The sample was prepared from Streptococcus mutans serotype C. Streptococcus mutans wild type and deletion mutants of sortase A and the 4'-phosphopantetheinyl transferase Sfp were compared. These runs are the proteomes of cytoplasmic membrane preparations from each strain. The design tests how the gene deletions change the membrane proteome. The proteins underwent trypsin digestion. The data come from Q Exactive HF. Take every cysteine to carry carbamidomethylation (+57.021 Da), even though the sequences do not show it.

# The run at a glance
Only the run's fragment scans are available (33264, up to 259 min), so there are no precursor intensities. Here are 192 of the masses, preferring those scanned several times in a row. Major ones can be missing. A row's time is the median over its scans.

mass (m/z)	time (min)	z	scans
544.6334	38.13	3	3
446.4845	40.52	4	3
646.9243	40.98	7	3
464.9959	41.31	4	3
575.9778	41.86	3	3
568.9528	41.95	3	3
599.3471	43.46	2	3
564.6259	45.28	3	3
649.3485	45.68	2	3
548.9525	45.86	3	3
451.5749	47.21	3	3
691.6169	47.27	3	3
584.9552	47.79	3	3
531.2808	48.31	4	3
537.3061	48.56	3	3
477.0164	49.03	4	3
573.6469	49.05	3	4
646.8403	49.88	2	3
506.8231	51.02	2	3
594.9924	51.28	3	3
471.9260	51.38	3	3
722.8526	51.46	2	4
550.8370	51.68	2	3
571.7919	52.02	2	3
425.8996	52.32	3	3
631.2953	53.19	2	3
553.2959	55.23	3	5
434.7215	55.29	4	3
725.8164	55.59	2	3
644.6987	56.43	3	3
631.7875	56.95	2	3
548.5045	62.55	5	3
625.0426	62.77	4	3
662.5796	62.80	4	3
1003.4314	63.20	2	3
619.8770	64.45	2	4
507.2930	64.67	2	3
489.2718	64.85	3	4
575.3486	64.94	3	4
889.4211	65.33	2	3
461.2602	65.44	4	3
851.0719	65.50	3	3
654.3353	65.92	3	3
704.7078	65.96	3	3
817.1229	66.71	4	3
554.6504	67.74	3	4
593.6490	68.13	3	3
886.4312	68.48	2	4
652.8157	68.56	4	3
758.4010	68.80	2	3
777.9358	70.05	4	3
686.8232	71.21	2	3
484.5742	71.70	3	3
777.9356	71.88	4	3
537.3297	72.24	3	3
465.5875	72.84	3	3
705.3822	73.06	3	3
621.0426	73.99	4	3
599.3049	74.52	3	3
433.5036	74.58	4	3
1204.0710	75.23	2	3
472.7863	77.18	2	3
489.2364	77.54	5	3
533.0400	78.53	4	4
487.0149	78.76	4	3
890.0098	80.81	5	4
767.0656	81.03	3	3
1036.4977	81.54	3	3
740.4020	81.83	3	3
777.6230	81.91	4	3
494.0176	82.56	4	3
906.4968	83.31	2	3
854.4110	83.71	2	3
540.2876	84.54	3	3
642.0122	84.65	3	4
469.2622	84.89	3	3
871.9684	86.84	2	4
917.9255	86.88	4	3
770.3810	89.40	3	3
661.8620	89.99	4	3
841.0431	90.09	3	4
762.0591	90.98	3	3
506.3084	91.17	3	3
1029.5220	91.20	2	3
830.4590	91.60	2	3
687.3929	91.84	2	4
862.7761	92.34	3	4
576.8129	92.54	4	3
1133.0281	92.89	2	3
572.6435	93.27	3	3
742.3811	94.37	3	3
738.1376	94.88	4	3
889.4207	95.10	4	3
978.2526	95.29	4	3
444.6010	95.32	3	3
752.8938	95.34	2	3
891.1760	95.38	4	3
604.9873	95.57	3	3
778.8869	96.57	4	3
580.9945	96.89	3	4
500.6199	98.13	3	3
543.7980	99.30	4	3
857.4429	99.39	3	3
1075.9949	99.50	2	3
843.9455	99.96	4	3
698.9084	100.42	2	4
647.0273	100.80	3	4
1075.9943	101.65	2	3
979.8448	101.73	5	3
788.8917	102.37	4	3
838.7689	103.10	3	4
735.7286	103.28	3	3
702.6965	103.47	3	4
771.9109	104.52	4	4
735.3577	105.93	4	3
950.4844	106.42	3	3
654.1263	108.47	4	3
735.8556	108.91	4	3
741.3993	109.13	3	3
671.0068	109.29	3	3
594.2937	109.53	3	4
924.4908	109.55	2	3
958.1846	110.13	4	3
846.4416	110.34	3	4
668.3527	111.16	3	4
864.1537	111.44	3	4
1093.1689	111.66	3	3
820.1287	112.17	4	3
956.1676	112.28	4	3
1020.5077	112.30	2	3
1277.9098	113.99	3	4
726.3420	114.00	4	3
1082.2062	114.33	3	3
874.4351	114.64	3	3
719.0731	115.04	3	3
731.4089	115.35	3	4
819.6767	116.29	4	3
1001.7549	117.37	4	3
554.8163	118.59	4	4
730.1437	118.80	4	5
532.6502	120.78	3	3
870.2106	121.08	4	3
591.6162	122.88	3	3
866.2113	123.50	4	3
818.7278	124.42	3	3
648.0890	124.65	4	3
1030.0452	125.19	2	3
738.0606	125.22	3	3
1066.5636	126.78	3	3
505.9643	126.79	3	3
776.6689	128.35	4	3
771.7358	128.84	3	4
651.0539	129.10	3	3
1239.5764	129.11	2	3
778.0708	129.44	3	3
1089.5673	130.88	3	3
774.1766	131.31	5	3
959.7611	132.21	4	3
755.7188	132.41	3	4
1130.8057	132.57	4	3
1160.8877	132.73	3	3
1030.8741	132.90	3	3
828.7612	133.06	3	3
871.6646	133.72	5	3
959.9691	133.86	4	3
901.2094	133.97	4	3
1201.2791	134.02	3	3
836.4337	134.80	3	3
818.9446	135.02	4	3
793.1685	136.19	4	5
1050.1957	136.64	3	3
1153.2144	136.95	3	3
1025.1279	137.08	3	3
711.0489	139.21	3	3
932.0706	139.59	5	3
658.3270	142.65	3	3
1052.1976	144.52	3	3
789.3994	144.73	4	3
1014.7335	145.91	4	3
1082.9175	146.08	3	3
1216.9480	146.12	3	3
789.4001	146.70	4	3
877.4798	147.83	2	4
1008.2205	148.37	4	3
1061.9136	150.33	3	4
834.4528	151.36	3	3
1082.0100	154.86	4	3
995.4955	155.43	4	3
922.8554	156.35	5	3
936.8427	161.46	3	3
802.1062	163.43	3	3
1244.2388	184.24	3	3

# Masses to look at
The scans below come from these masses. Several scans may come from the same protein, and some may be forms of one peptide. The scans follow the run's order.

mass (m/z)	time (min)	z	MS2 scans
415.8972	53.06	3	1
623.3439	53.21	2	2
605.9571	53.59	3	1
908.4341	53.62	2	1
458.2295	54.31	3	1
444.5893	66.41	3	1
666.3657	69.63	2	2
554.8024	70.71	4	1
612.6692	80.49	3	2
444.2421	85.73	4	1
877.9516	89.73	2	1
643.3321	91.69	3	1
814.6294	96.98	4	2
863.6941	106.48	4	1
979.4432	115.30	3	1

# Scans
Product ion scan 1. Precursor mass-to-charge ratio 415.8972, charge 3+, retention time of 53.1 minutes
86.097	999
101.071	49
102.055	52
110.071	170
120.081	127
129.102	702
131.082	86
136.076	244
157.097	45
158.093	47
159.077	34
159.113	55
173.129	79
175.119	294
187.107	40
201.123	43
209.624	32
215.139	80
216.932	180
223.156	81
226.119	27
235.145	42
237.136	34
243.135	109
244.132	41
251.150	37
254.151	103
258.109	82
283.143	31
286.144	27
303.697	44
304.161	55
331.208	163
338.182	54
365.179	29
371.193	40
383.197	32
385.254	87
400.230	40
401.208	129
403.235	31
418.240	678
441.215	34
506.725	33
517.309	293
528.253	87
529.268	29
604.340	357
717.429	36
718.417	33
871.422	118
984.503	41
Top candidate: ASLEQLSVSGVR
Certainty: 99%
From: Dipeptidase (pepV, Q8DTT4)
Labelled peaks:
86.097	999	imm L/I
101.071	49	imm Q
102.055	52	imm E
110.071	170	?
120.081	127	?
129.102	702	internal GV-CO
131.082	86	a2
136.076	244	?
157.097	45	internal GV
158.093	47	y1-NH3
159.077	34	b2
159.113	55	internal SV-CO
173.129	79	internal SL-CO
175.119	294	y1
187.107	40	internal SV
201.123	43	internal SL
209.624	32	y4^2+
215.139	80	internal LE-CO
216.932	180	?
223.156	81	?
226.119	27	internal VSG-H2O
235.145	42	?
237.136	34	?
243.135	109	internal LE
244.132	41	internal VSG
251.150	37	?
254.151	103	b3-H2O
258.109	82	internal EQ
283.143	31	?
286.144	27	?
303.697	44	?
304.161	55	?
331.208	163	y3
338.182	54	?
365.179	29	?
371.193	40	internal LEQ
383.197	32	b4-H2O
385.254	87	?
400.230	40	y4-H2O
401.208	129	b4
403.235	31	?
418.240	678	y4
441.215	34	?
506.725	33	?
517.309	293	y5
528.253	87	?
529.268	29	b5
604.340	357	y6
717.429	36	y7
718.417	33	?
871.422	118	?
984.503	41	?

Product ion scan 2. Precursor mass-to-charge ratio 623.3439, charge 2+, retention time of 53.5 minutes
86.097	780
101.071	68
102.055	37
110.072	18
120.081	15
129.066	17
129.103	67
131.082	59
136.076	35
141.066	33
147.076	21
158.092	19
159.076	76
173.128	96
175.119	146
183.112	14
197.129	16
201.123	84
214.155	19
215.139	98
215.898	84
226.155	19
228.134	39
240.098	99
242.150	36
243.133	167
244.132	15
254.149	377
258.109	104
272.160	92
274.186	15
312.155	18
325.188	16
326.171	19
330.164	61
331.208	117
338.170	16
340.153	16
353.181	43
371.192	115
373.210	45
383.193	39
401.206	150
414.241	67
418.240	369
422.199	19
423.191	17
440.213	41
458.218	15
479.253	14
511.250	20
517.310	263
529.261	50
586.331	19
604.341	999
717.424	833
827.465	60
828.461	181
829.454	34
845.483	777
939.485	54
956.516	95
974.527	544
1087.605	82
The same neutral mass as scan 1, at another charge and at about the same time. Shared peaks include that scan's b4, b5, y1, y3, y4, y5, y6 and y7.
Top candidate: ASLEQLSVSGVR
Certainty: 99%
From: Dipeptidase (pepV, Q8DTT4)
Labelled peaks:
86.097	780	imm L/I
101.071	68	imm Q
102.055	37	imm E
110.072	18	?
120.081	15	?
129.066	17	?
129.103	67	?
131.082	59	a2
136.076	35	?
141.066	33	b2-H2O
147.076	21	?
158.092	19	y1-NH3
159.076	76	b2
173.128	96	internal SL-CO
175.119	146	y1
183.112	14	internal SL-H2O
197.129	16	?
201.123	84	internal SL
214.155	19	internal QL-CO
215.139	98	internal LE-CO
215.898	84	?
226.155	19	?
228.134	39	?
240.098	99	internal EQ-H2O
242.150	36	internal QL
243.133	167	internal LE
244.132	15	?
254.149	377	b3-H2O
258.109	104	internal EQ
272.160	92	b3
274.186	15	y2
312.155	18	internal SLE-H2O
325.188	16	?
326.171	19	?
330.164	61	internal SLE
331.208	117	y3
338.170	16	?
340.153	16	?
353.181	43	internal LEQ-H2O
371.192	115	internal LEQ
373.210	45	a4
383.193	39	b4-H2O
401.206	150	b4
414.241	67	y8-H2O^2+
418.240	369	y4
422.199	19	?
423.191	17	?
440.213	41	?
458.218	15	?
479.253	14	y9-NH3^2+
511.250	20	b5-H2O
517.310	263	y5
529.261	50	b5
586.331	19	y6-H2O
604.341	999	y6
717.424	833	y7
827.465	60	y8-H2O
828.461	181	?
829.454	34	?
845.483	777	y8
939.485	54	?
956.516	95	y9-H2O
974.527	544	y9
1087.605	82	y10

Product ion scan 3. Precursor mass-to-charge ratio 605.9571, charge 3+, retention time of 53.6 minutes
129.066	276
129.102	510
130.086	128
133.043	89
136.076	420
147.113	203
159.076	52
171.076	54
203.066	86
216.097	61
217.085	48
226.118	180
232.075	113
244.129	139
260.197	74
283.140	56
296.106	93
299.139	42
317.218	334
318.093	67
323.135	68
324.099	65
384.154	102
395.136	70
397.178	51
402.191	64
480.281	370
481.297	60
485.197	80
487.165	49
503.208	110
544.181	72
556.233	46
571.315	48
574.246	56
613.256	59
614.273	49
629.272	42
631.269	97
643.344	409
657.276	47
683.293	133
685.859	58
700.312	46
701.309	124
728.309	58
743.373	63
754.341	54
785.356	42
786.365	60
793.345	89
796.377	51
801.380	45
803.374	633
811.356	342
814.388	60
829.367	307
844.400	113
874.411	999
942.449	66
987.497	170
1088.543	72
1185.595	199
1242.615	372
Top candidate: GASDDKGPTIACYYGLK
Certainty: 99%
From: Dipeptidase (pepV, Q8DTT4)
Labelled peaks:
129.066	276	b2
129.102	510	y1-H2O
130.086	128	y1-NH3
133.043	89	imm C(cam)
136.076	420	imm Y
147.113	203	y1
159.076	52	internal AS
171.076	54	?
203.066	86	internal SD
216.097	61	b3
217.085	48	?
226.118	180	?
232.075	113	internal AC
244.129	139	internal DK
260.197	74	y2
283.140	56	?
296.106	93	internal CY-CO
299.139	42	?
317.218	334	y3
318.093	67	internal SDD
323.135	68	?
324.099	65	internal CY
384.154	102	internal YYG
395.136	70	internal ACY
397.178	51	?
402.191	64	y6^2+
480.281	370	y4
481.297	60	?
485.197	80	?
487.165	49	internal CYY
503.208	110	?
544.181	72	internal CYYG
556.233	46	b6-H2O
571.315	48	?
574.246	56	b6
613.256	59	b7-H2O
614.273	49	?
629.272	42	?
631.269	97	b7
643.344	409	y5
657.276	47	?
683.293	133	?
685.859	58	y12^2+
700.312	46	?
701.309	124	?
728.309	58	?
743.373	63	y13^2+
754.341	54	?
785.356	42	?
786.365	60	?
793.345	89	?
796.377	51	?
801.380	45	?
803.374	633	y6
811.356	342	b9-H2O
814.388	60	?
829.367	307	b9
844.400	113	y15^2+
874.411	999	y7
942.449	66	b10
987.497	170	y8
1088.543	72	y9
1185.595	199	y10
1242.615	372	y11

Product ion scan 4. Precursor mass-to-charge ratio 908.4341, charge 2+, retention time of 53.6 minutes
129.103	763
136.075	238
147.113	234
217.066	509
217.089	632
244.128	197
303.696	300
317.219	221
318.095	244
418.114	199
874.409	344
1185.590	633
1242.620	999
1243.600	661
The same neutral mass as scan 3, at another charge and at about the same time. Recurring here: that scan's y1, y3, y7, y10 and y11.
Top candidate: GASDDKGPTIACYYGLK
Certainty: 90%
From: Dipeptidase (pepV, Q8DTT4)
Labelled peaks:
129.103	763	y1-H2O
136.075	238	imm Y
147.113	234	y1
217.066	509	?
217.089	632	?
244.128	197	internal DK
303.696	300	?
317.219	221	y3
318.095	244	internal SDD
418.114	199	?
874.409	344	y7
1185.590	633	y10
1242.620	999	y11
1243.600	661	?

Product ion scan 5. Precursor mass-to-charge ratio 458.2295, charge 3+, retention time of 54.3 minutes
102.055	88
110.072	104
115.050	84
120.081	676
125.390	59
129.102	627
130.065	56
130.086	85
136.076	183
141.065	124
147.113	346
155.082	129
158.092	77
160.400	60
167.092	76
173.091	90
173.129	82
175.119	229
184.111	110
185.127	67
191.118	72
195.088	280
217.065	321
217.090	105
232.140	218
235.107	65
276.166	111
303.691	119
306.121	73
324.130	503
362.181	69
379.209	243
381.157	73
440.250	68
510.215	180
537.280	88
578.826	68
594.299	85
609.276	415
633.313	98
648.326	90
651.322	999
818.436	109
Top candidate: GHEWVIGGGTFGR
Certainty: 99%
From: Dipeptidase (pepV, Q8DTT4)
Labelled peaks:
102.055	88	imm E
110.072	104	imm H
115.050	84	internal GG
120.081	676	imm F
125.390	59	?
129.102	627	?
130.065	56	?
130.086	85	?
136.076	183	?
141.065	124	?
147.113	346	?
155.082	129	?
158.092	77	y1-NH3
160.400	60	?
167.092	76	a2
173.091	90	?
173.129	82	?
175.119	229	y1
184.111	110	?
185.127	67	?
191.118	72	?
195.088	280	b2
217.065	321	?
217.090	105	?
232.140	218	y2
235.107	65	?
276.166	111	?
303.691	119	?
306.121	73	b3-H2O
324.130	503	b3
362.181	69	y3-NH3
379.209	243	y3
381.157	73	?
440.250	68	?
510.215	180	b4
537.280	88	y5
578.826	68	?
594.299	85	y6
609.276	415	b5
633.313	98	y7-H2O
648.326	90	?
651.322	999	y7
818.436	109	?

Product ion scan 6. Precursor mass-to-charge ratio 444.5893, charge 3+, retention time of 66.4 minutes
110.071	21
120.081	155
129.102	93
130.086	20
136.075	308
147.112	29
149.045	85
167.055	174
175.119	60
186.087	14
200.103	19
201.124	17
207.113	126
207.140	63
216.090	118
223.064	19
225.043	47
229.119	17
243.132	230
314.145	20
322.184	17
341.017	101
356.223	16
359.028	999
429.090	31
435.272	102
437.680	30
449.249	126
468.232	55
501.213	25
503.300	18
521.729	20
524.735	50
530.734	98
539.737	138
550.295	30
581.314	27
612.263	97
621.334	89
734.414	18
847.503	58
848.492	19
Top candidate: RRGDILADLFR
Certainty: 99%
From: Dipeptidase (pepV, Q8DTT4)
Labelled peaks:
110.071	21	?
120.081	155	imm F
129.102	93	?
130.086	20	?
136.075	308	?
147.112	29	?
149.045	85	?
167.055	174	?
175.119	60	y1
186.087	14	?
200.103	19	?
201.124	17	?
207.113	126	?
207.140	63	?
216.090	118	?
223.064	19	?
225.043	47	?
229.119	17	?
243.132	230	b4^2+
314.145	20	?
322.184	17	y2
341.017	101	?
356.223	16	b6^2+
359.028	999	?
429.090	31	?
435.272	102	y3
437.680	30	?
449.249	126	b8^2+
468.232	55	b4-NH3
501.213	25	?
503.300	18	?
521.729	20	?
524.735	50	?
530.734	98	?
539.737	138	?
550.295	30	y4
581.314	27	b5-NH3
612.263	97	?
621.334	89	y5
734.414	18	y6
847.503	58	y7
848.492	19	?

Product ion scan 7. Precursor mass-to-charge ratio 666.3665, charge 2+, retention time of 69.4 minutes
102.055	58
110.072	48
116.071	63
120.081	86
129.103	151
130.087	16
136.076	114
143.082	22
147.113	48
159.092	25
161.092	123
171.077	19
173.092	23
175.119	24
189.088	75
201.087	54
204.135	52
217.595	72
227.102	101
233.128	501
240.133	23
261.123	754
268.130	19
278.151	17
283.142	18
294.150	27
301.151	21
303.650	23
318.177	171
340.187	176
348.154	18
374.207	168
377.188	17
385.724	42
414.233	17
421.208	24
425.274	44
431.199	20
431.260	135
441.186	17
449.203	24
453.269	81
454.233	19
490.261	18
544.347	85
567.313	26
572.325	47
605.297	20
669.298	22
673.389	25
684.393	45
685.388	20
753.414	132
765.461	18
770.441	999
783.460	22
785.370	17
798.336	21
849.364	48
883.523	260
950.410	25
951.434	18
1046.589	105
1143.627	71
Top candidate: TSPYLPEIINGK
Certainty: 99%
From: Dipeptidase (pepV, Q8DTT4)
Labelled peaks:
102.055	58	imm E
110.072	48	?
116.071	63	?
120.081	86	?
129.103	151	y1-H2O
130.087	16	y1-NH3
136.076	114	imm Y
143.082	22	?
147.113	48	y1
159.092	25	?
161.092	123	a2
171.077	19	b2-H2O
173.092	23	?
175.119	24	?
189.088	75	b2
201.087	54	?
204.135	52	y2
217.595	72	?
227.102	101	internal PE
233.128	501	internal PY-CO
240.133	23	?
261.123	754	internal PY
268.130	19	b3-H2O
278.151	17	?
283.142	18	?
294.150	27	?
301.151	21	y3-NH3
303.650	23	?
318.177	171	y3
340.187	176	internal LPE
348.154	18	internal SPY
374.207	168	internal PYL
377.188	17	?
385.724	42	y7^2+
414.233	17	y4-NH3
421.208	24	a4
425.274	44	?
431.199	20	b4-H2O
431.260	135	y4
441.186	17	?
449.203	24	b4
453.269	81	internal LPEI
454.233	19	?
490.261	18	?
544.347	85	y5
567.313	26	internal PEIIN
572.325	47	y10^2+
605.297	20	?
669.298	22	?
673.389	25	y6
684.393	45	?
685.388	20	?
753.414	132	y7-NH3
765.461	18	?
770.441	999	y7
783.460	22	?
785.370	17	?
798.336	21	?
849.364	48	?
883.523	260	y8
950.410	25	?
951.434	18	?
1046.589	105	y9
1143.627	71	?

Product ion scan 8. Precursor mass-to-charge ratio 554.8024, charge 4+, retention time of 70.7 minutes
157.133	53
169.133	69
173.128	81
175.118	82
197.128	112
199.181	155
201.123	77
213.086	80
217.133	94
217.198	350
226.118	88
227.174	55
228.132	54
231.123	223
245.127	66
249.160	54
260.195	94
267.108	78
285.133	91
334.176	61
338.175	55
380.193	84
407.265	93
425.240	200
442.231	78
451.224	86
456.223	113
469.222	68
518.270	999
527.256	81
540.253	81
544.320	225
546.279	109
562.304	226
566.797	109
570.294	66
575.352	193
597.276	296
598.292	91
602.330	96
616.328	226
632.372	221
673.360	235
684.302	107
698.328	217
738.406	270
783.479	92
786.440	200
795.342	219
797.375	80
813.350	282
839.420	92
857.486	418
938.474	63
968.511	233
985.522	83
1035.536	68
Top candidate: ADKKHPFGPGPVQALEHFLK
Certainty: 90%
From: Dipeptidase (pepV, Q8DTT4)
Labelled peaks:
157.133	53	?
169.133	69	?
173.128	81	?
175.118	82	?
197.128	112	?
199.181	155	?
201.123	77	?
213.086	80	?
217.133	94	?
217.198	350	?
226.118	88	?
227.174	55	?
228.132	54	?
231.123	223	?
245.127	66	?
249.160	54	?
260.195	94	y2
267.108	78	?
285.133	91	?
334.176	61	?
338.175	55	?
380.193	84	internal LEH
407.265	93	y3
425.240	200	?
442.231	78	?
451.224	86	internal ALEH
456.223	113	internal PFGPG
469.222	68	?
518.270	999	b10^2+
527.256	81	internal LEHF
540.253	81	?
544.320	225	y4
546.279	109	?
562.304	226	b5-H2O
566.797	109	b11^2+
570.294	66	?
575.352	193	?
597.276	296	?
598.292	91	?
602.330	96	?
616.328	226	b12^2+
632.372	221	?
673.360	235	y5
684.302	107	?
698.328	217	?
738.406	270	?
783.479	92	?
786.440	200	y6
795.342	219	?
797.375	80	?
813.350	282	?
839.420	92	?
857.486	418	y7
938.474	63	?
968.511	233	y8-NH3
985.522	83	?
1035.536	68	b10
Looks chimeric with: KLGYIYLDTGAMYR (3+), giving y1 175.118, y3 469.222, y4 540.253, b5 575.352, y5 597.276, y6 698.328, y7 813.350

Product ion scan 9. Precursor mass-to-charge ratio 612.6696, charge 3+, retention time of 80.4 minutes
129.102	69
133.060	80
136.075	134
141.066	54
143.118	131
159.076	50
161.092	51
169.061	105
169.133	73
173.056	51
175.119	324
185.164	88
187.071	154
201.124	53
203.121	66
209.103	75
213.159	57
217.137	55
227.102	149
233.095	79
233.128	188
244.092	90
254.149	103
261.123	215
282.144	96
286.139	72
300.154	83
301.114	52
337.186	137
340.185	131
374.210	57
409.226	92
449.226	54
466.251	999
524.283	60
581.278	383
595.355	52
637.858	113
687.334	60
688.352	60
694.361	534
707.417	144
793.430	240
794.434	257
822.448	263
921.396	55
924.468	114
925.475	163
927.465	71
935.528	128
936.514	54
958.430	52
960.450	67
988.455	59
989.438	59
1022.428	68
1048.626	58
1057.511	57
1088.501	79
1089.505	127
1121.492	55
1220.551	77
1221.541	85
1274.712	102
Relative to scan 7, this peptide measures about 504.27 Da heavier. Moved by the same mass, divided by the ion's charge: scan 7's y3 to 822.448 (y7 here), y4 to 935.528 (y8 here), y5 to 1048.626 (y9 here), y7 to 1274.712 (y11 here), y7^2+ to 637.858 (y11^2+ here).
Top candidate: TSPYLPEIIN(+0.98)GKLYAR
Certainty: 99%
From: Dipeptidase (pepV, Q8DTT4)
Labelled peaks:
129.102	69	?
133.060	80	?
136.075	134	imm Y
141.066	54	?
143.118	131	?
159.076	50	?
161.092	51	a2
169.061	105	?
169.133	73	?
173.056	51	?
175.119	324	y1
185.164	88	?
187.071	154	?
201.124	53	?
203.121	66	?
209.103	75	?
213.159	57	?
217.137	55	?
227.102	149	?
233.095	79	?
233.128	188	?
244.092	90	?
254.149	103	?
261.123	215	?
282.144	96	?
286.139	72	b3
300.154	83	?
301.114	52	?
337.186	137	?
340.185	131	?
374.210	57	?
409.226	92	y3
449.226	54	?
466.251	999	?
524.283	60	?
581.278	383	?
595.355	52	?
637.858	113	y11^2+
687.334	60	?
688.352	60	?
694.361	534	?
707.417	144	y6
793.430	240	?
794.434	257	?
822.448	263	y7
921.396	55	?
924.468	114	?
925.475	163	?
927.465	71	?
935.528	128	y8
936.514	54	?
958.430	52	?
960.450	67	?
988.455	59	?
989.438	59	?
1022.428	68	?
1048.626	58	y9
1057.511	57	?
1088.501	79	?
1089.505	127	?
1121.492	55	?
1220.551	77	?
1221.541	85	?
1274.712	102	y11

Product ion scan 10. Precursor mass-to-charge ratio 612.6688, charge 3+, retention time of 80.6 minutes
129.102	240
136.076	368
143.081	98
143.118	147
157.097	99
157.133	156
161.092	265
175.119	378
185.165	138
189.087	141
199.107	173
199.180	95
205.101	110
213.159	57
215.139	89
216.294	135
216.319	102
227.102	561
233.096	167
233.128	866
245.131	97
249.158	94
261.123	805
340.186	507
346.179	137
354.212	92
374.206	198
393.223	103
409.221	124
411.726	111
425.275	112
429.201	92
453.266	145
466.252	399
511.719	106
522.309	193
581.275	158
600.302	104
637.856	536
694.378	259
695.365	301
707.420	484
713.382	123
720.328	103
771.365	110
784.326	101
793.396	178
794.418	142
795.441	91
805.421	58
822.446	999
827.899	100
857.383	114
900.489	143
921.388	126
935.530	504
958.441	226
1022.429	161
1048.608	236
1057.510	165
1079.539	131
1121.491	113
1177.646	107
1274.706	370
The same precursor as scan 9 and at about the same time. The peaks in common include scan 9's y1, y3, y6, y7, y8, y9, y11 and y11^2+.
Top candidate: TSPYLPEIIN(+0.98)GKLYAR
Certainty: 99%
From: Dipeptidase (pepV, Q8DTT4)
Labelled peaks:
129.102	240	?
136.076	368	imm Y
143.081	98	?
143.118	147	?
157.097	99	?
157.133	156	?
161.092	265	a2
175.119	378	y1
185.165	138	?
189.087	141	b2
199.107	173	?
199.180	95	?
205.101	110	?
213.159	57	?
215.139	89	?
216.294	135	?
216.319	102	?
227.102	561	?
233.096	167	?
233.128	866	?
245.131	97	?
249.158	94	?
261.123	805	?
340.186	507	internal LPE
346.179	137	?
354.212	92	y6^2+
374.206	198	internal PYL
393.223	103	?
409.221	124	y3
411.726	111	y7^2+
425.275	112	?
429.201	92	?
453.266	145	?
466.252	399	?
511.719	106	?
522.309	193	y4
581.275	158	?
600.302	104	internal PYLPE
637.856	536	y11^2+
694.378	259	?
695.365	301	?
707.420	484	y6
713.382	123	internal PYLPEI
720.328	103	?
771.365	110	?
784.326	101	?
793.396	178	?
794.418	142	?
795.441	91	?
805.421	58	y7-NH3
822.446	999	y7
827.899	100	?
857.383	114	?
900.489	143	?
921.388	126	?
935.530	504	y8
958.441	226	?
1022.429	161	?
1048.608	236	y9
1057.510	165	?
1079.539	131	?
1121.491	113	?
1177.646	107	y10
1274.706	370	y11

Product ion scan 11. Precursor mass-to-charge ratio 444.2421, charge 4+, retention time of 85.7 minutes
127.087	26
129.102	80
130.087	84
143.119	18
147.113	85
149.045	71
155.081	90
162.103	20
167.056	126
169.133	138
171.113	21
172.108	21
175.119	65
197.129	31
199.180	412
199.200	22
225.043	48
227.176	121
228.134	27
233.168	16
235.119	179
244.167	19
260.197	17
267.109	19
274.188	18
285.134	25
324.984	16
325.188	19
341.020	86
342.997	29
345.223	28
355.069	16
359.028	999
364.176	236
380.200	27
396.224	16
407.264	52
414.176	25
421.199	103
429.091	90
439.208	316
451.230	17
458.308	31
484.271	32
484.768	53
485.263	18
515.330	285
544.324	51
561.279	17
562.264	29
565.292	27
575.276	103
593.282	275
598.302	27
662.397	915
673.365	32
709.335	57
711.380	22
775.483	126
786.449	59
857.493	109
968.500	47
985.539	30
Relative to scan 8, this peptide measures about 442.24 Da lighter. Shared peaks include that scan's y2, y3, y4, y5, y6 and y7. Moved by the same mass: that scan's b10 to 593.282 (b6 here).
Top candidate: HPFGPGPVQALEHFLK
Certainty: 99%
From: Dipeptidase (pepV, Q8DTT4)
Labelled peaks:
127.087	26	?
129.102	80	y1-H2O
130.087	84	y1-NH3
143.119	18	?
147.113	85	y1
149.045	71	?
155.081	90	?
162.103	20	?
167.056	126	?
169.133	138	?
171.113	21	?
172.108	21	?
175.119	65	?
197.129	31	?
199.180	412	?
199.200	22	?
225.043	48	?
227.176	121	?
228.134	27	?
233.168	16	?
235.119	179	b2
244.167	19	?
260.197	17	y2
267.109	19	?
274.188	18	?
285.134	25	?
324.984	16	?
325.188	19	internal PVQ
341.020	86	?
342.997	29	?
345.223	28	?
355.069	16	?
359.028	999	?
364.176	236	b3-H2O
380.200	27	?
396.224	16	internal PVQA
407.264	52	y3
414.176	25	internal EHF
421.199	103	b4-H2O
429.091	90	?
439.208	316	b4
451.230	17	internal ALEH
458.308	31	?
484.271	32	y8-H2O^2+
484.768	53	y8-NH3^2+
485.263	18	?
515.330	285	?
544.324	51	y4
561.279	17	?
562.264	29	?
565.292	27	?
575.276	103	b6-H2O
593.282	275	b6
598.302	27	?
662.397	915	?
673.365	32	y5
709.335	57	?
711.380	22	?
775.483	126	?
786.449	59	y6
857.493	109	y7
968.500	47	?
985.539	30	y8

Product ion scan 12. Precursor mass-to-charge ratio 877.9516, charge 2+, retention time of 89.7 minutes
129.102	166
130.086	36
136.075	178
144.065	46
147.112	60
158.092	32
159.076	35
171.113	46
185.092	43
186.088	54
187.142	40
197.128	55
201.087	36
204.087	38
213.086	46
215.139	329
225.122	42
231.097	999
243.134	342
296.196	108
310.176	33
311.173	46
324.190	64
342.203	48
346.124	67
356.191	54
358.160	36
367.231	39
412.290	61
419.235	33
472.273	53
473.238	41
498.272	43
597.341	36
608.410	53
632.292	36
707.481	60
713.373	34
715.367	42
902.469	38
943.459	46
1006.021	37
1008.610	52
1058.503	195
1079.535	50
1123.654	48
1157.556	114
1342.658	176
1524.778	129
Top candidate: ELVANAVDIDEIYYK
Certainty: 90%
From: ABC transporter ATP-binding protein (IGS65_003065, A0AAX1K4Q4)
Labelled peaks:
129.102	166	y1-H2O
130.086	36	y1-NH3
136.075	178	imm Y
144.065	46	?
147.112	60	y1
158.092	32	?
159.076	35	?
171.113	46	?
185.092	43	?
186.088	54	?
187.142	40	?
197.128	55	?
201.087	36	?
204.087	38	?
213.086	46	?
215.139	329	a2
225.122	42	b2-H2O
231.097	999	?
243.134	342	b2
296.196	108	?
310.176	33	y2
311.173	46	?
324.190	64	b3-H2O
342.203	48	b3
346.124	67	?
356.191	54	internal VANA
358.160	36	internal IDE
367.231	39	?
412.290	61	?
419.235	33	?
472.273	53	?
473.238	41	y3
498.272	43	?
597.341	36	?
608.410	53	?
632.292	36	?
707.481	60	?
713.373	34	?
715.367	42	y5
902.469	38	?
943.459	46	?
1006.021	37	?
1008.610	52	?
1058.503	195	y8
1079.535	50	?
1123.654	48	?
1157.556	114	?
1342.658	176	y11
1524.778	129	?

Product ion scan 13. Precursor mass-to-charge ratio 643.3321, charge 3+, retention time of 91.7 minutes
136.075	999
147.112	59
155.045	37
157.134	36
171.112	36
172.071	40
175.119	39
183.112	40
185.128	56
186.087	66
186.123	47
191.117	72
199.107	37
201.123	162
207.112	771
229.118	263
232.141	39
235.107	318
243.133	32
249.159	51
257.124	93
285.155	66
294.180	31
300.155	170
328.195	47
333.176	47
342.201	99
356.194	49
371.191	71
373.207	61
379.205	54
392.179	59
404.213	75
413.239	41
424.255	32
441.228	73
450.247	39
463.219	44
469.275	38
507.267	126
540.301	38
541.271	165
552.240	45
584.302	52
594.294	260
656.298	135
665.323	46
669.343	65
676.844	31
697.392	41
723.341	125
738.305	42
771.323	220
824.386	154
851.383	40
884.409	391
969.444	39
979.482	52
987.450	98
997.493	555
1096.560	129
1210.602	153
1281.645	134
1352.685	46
Top candidate: AYLDLAANVLLDDHAGEK
Certainty: 99%
From: Dipeptidase (pepV, Q8DTT4)
Labelled peaks:
136.075	999	imm Y
147.112	59	y1
155.045	37	?
157.134	36	internal LA-CO
171.112	36	?
172.071	40	?
175.119	39	?
183.112	40	?
185.128	56	internal LA
186.087	66	internal AN
186.123	47	?
191.117	72	?
199.107	37	?
201.123	162	internal LD-CO
207.112	771	a2
229.118	263	internal LD
232.141	39	?
235.107	318	b2
243.133	32	?
249.159	51	?
257.124	93	internal AAN
285.155	66	internal ANV
294.180	31	?
300.155	170	internal DLA
328.195	47	?
333.176	47	y3
342.201	99	internal LDL
356.194	49	internal AANV
371.191	71	internal DLAA
373.207	61	?
379.205	54	?
392.179	59	internal YLD
404.213	75	y4
413.239	41	internal LDLA
424.255	32	?
441.228	73	?
450.247	39	?
463.219	44	b4
469.275	38	?
507.267	126	?
540.301	38	?
541.271	165	y5
552.240	45	?
584.302	52	?
594.294	260	?
656.298	135	y6
665.323	46	?
669.343	65	?
676.844	31	y13^2+
697.392	41	?
723.341	125	?
738.305	42	?
771.323	220	y7
824.386	154	?
851.383	40	?
884.409	391	y8
969.444	39	?
979.482	52	y9-H2O
987.450	98	?
997.493	555	y9
1096.560	129	y10
1210.602	153	y11
1281.645	134	y12
1352.685	46	y13
Looks chimeric with: GNPTLEVEVYTESGAFGR (3+), giving b2 172.071, y1 175.119, y2 232.141, y3 379.205, y4 450.247, y5 507.267, y6 594.294, y7 723.341, y8 824.386, y9 987.450

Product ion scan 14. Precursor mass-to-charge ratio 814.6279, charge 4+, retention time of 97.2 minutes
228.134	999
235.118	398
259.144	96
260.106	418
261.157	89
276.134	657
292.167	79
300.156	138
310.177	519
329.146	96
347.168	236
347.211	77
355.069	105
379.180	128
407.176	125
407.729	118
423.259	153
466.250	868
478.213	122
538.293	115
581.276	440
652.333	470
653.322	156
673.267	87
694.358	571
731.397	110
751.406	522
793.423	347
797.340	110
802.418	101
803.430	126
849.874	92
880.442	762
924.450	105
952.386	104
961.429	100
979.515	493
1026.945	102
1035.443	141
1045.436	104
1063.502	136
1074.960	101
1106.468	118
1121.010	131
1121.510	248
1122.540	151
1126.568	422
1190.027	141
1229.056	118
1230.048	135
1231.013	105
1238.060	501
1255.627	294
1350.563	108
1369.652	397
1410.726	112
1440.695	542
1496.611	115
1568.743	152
Top candidate: GVAFGAMFPHSTDTMHQANEFVEVNDLYK
Certainty: 99%
From: Dipeptidase (pepV, Q8DTT4)
Labelled peaks:
228.134	999	b3
235.118	398	internal PH
259.144	96	?
260.106	418	internal GAM
261.157	89	?
276.134	657	internal AFG
292.167	79	y2-H2O
300.156	138	?
310.177	519	y2
329.146	96	internal VND
347.168	236	?
347.211	77	?
355.069	105	?
379.180	128	?
407.176	125	internal FGAM
407.729	118	?
423.259	153	y3
466.250	868	?
478.213	122	?
538.293	115	y4
581.276	440	?
652.333	470	y5
653.322	156	?
673.267	87	?
694.358	571	?
731.397	110	?
751.406	522	y6
793.423	347	?
797.340	110	?
802.418	101	?
803.430	126	?
849.874	92	?
880.442	762	y7
924.450	105	?
952.386	104	?
961.429	100	?
979.515	493	y8
1026.945	102	?
1035.443	141	?
1045.436	104	?
1063.502	136	?
1074.960	101	?
1106.468	118	?
1121.010	131	y19^2+
1121.510	248	y19^2+ 13C
1122.540	151	?
1126.568	422	y9
1190.027	141	?
1229.056	118	y21-H2O^2+
1230.048	135	?
1231.013	105	?
1238.060	501	y21^2+
1255.627	294	y10
1350.563	108	?
1369.652	397	y11
1410.726	112	?
1440.695	542	y12
1496.611	115	?
1568.743	152	y13

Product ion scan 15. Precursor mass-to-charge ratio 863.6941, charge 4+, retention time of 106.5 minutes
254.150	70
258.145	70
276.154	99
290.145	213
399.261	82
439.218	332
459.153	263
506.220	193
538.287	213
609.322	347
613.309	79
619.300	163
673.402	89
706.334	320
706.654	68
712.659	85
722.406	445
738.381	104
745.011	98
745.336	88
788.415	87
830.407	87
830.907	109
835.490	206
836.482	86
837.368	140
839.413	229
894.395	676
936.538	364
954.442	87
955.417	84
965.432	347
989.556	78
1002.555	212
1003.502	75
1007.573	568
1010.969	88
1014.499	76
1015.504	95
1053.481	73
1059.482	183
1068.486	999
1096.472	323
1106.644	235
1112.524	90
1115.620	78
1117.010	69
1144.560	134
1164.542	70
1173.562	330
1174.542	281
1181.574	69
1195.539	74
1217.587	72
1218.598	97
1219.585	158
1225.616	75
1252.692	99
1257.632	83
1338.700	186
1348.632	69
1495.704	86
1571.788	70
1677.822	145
Top candidate: EVTLSEHEQKPHYVPMDDPLVATLLAVYEK
Certainty: 99%
From: Dipeptidase (pepV, Q8DTT4)
Labelled peaks:
254.150	70	?
258.145	70	y2-H2O
276.154	99	y2
290.145	213	?
399.261	82	internal ATLL
439.218	332	y3
459.153	263	internal PMDD
506.220	193	?
538.287	213	y4
609.322	347	y5
613.309	79	?
619.300	163	?
673.402	89	?
706.334	320	?
706.654	68	?
712.659	85	b18^3+
722.406	445	y6
738.381	104	?
745.011	98	b19^3+
745.336	88	?
788.415	87	?
830.407	87	b14-H2O^2+
830.907	109	b14-NH3^2+
835.490	206	y7
836.482	86	?
837.368	140	?
839.413	229	b14^2+
894.395	676	?
936.538	364	y8
954.442	87	?
955.417	84	?
965.432	347	?
989.556	78	y9-H2O
1002.555	212	?
1003.502	75	?
1007.573	568	y9
1010.969	88	b17^2+
1014.499	76	?
1015.504	95	?
1053.481	73	b9
1059.482	183	b18-H2O^2+
1068.486	999	b18^2+
1096.472	323	?
1106.644	235	y10
1112.524	90	?
1115.620	78	?
1117.010	69	b19^2+
1144.560	134	?
1164.542	70	b10-NH3
1173.562	330	b20^2+
1174.542	281	?
1181.574	69	b10
1195.539	74	?
1217.587	72	?
1218.598	97	?
1219.585	158	?
1225.616	75	?
1252.692	99	?
1257.632	83	?
1338.700	186	?
1348.632	69	?
1495.704	86	?
1571.788	70	?
1677.822	145	b14
Looks chimeric with: IKTENPGFDAALNTVQSSQADAVMAGMSITDDR (4+), giving y2 290.145, y4 506.220, y5 619.300, y6 706.334, y8 894.395, y9 965.432, y10 1096.472, b11 1144.560, y11 1195.539

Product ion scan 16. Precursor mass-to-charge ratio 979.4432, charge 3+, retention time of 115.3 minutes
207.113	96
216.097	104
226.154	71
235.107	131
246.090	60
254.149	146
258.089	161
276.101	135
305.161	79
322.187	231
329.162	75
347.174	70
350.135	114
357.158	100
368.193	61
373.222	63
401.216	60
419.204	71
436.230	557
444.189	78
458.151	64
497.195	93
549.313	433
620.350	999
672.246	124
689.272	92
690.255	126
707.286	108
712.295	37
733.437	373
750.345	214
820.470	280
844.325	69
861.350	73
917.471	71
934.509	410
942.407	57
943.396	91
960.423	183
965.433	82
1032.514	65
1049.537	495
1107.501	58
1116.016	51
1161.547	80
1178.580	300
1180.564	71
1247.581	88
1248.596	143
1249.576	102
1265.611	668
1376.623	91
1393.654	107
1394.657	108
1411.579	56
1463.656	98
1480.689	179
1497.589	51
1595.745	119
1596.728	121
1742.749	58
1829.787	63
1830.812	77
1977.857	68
Top candidate: MGSVSMNPGVFSFDSQSEDNSIALNFR
Certainty: 99%
From: Dipeptidase (pepV, Q8DTT4)
Labelled peaks:
207.113	96	internal FS-CO
216.097	104	internal SQ
226.154	71	?
235.107	131	internal FS
246.090	60	internal MN
254.149	146	internal PGV
258.089	161	b3-H2O
276.101	135	b3
305.161	79	y2-NH3
322.187	231	y2
329.162	75	?
347.174	70	?
350.135	114	internal SFD
357.158	100	b4-H2O
368.193	61	internal NPGV
373.222	63	?
401.216	60	internal PGVF
419.204	71	y3-NH3
436.230	557	y3
444.189	78	b5-H2O
458.151	64	?
497.195	93	?
549.313	433	y4
620.350	999	y5
672.246	124	?
689.272	92	b7-H2O
690.255	126	b7-NH3
707.286	108	b7
712.295	37	?
733.437	373	y6
750.345	214	?
820.470	280	y7
844.325	69	b9-NH3
861.350	73	b9
917.471	71	y8-NH3
934.509	410	y8
942.407	57	b10-H2O
943.396	91	b10-NH3
960.423	183	b10
965.433	82	?
1032.514	65	y9-NH3
1049.537	495	y9
1107.501	58	b11
1116.016	51	?
1161.547	80	y10-NH3
1178.580	300	y10
1180.564	71	?
1247.581	88	?
1248.596	143	y11-NH3
1249.576	102	?
1265.611	668	y11
1376.623	91	y12-NH3
1393.654	107	y12
1394.657	108	y12 13C
1411.579	56	?
1463.656	98	y13-NH3
1480.689	179	y13
1497.589	51	?
1595.745	119	y14
1596.728	121	?
1742.749	58	?
1829.787	63	?
1830.812	77	?
1977.857	68	?

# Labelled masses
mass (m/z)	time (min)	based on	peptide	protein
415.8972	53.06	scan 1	ASLEQLSVSGVR	pepV
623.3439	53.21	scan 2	ASLEQLSVSGVR	pepV
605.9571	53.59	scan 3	GASDDKGPTIACYYGLK	pepV
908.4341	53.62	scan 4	GASDDKGPTIACYYGLK	pepV
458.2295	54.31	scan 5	GHEWVIGGGTFGR	pepV
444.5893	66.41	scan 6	RRGDILADLFR	pepV
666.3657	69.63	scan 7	TSPYLPEIINGK	pepV
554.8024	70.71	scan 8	ADKKHPFGPGPVQALEHFLK	pepV
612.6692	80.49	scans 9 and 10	TSPYLPEIIN(+0.98)GKLYAR	pepV
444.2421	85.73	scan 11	HPFGPGPVQALEHFLK	pepV
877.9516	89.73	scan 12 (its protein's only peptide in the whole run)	ELVANAVDIDEIYYK	ABC transporter ATP-binding protein (A0AAX1K4Q4) (rests on one peptide)
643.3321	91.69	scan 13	AYLDLAANVLLDDHAGEK	pepV
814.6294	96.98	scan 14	GVAFGAMFPHSTDTMHQANEFVEVNDLYK	pepV
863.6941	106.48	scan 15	EVTLSEHEQKPHYVPMDDPLVATLLAVYEK	pepV
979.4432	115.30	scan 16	MGSVSMNPGVFSFDSQSEDNSIALNFR	pepV

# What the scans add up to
- Scans 1, 2, 3, 4, 5, 6, 7, 8, 9, 10, 11, 13, 14, 15 and 16: 12 peptides of Dipeptidase (pepV, Q8DTT4). These scans cover residues 12-22, 35-54, 99-131, 299-316, 326-352, 364-405, 411-423 and 428-456 of its 470 residues.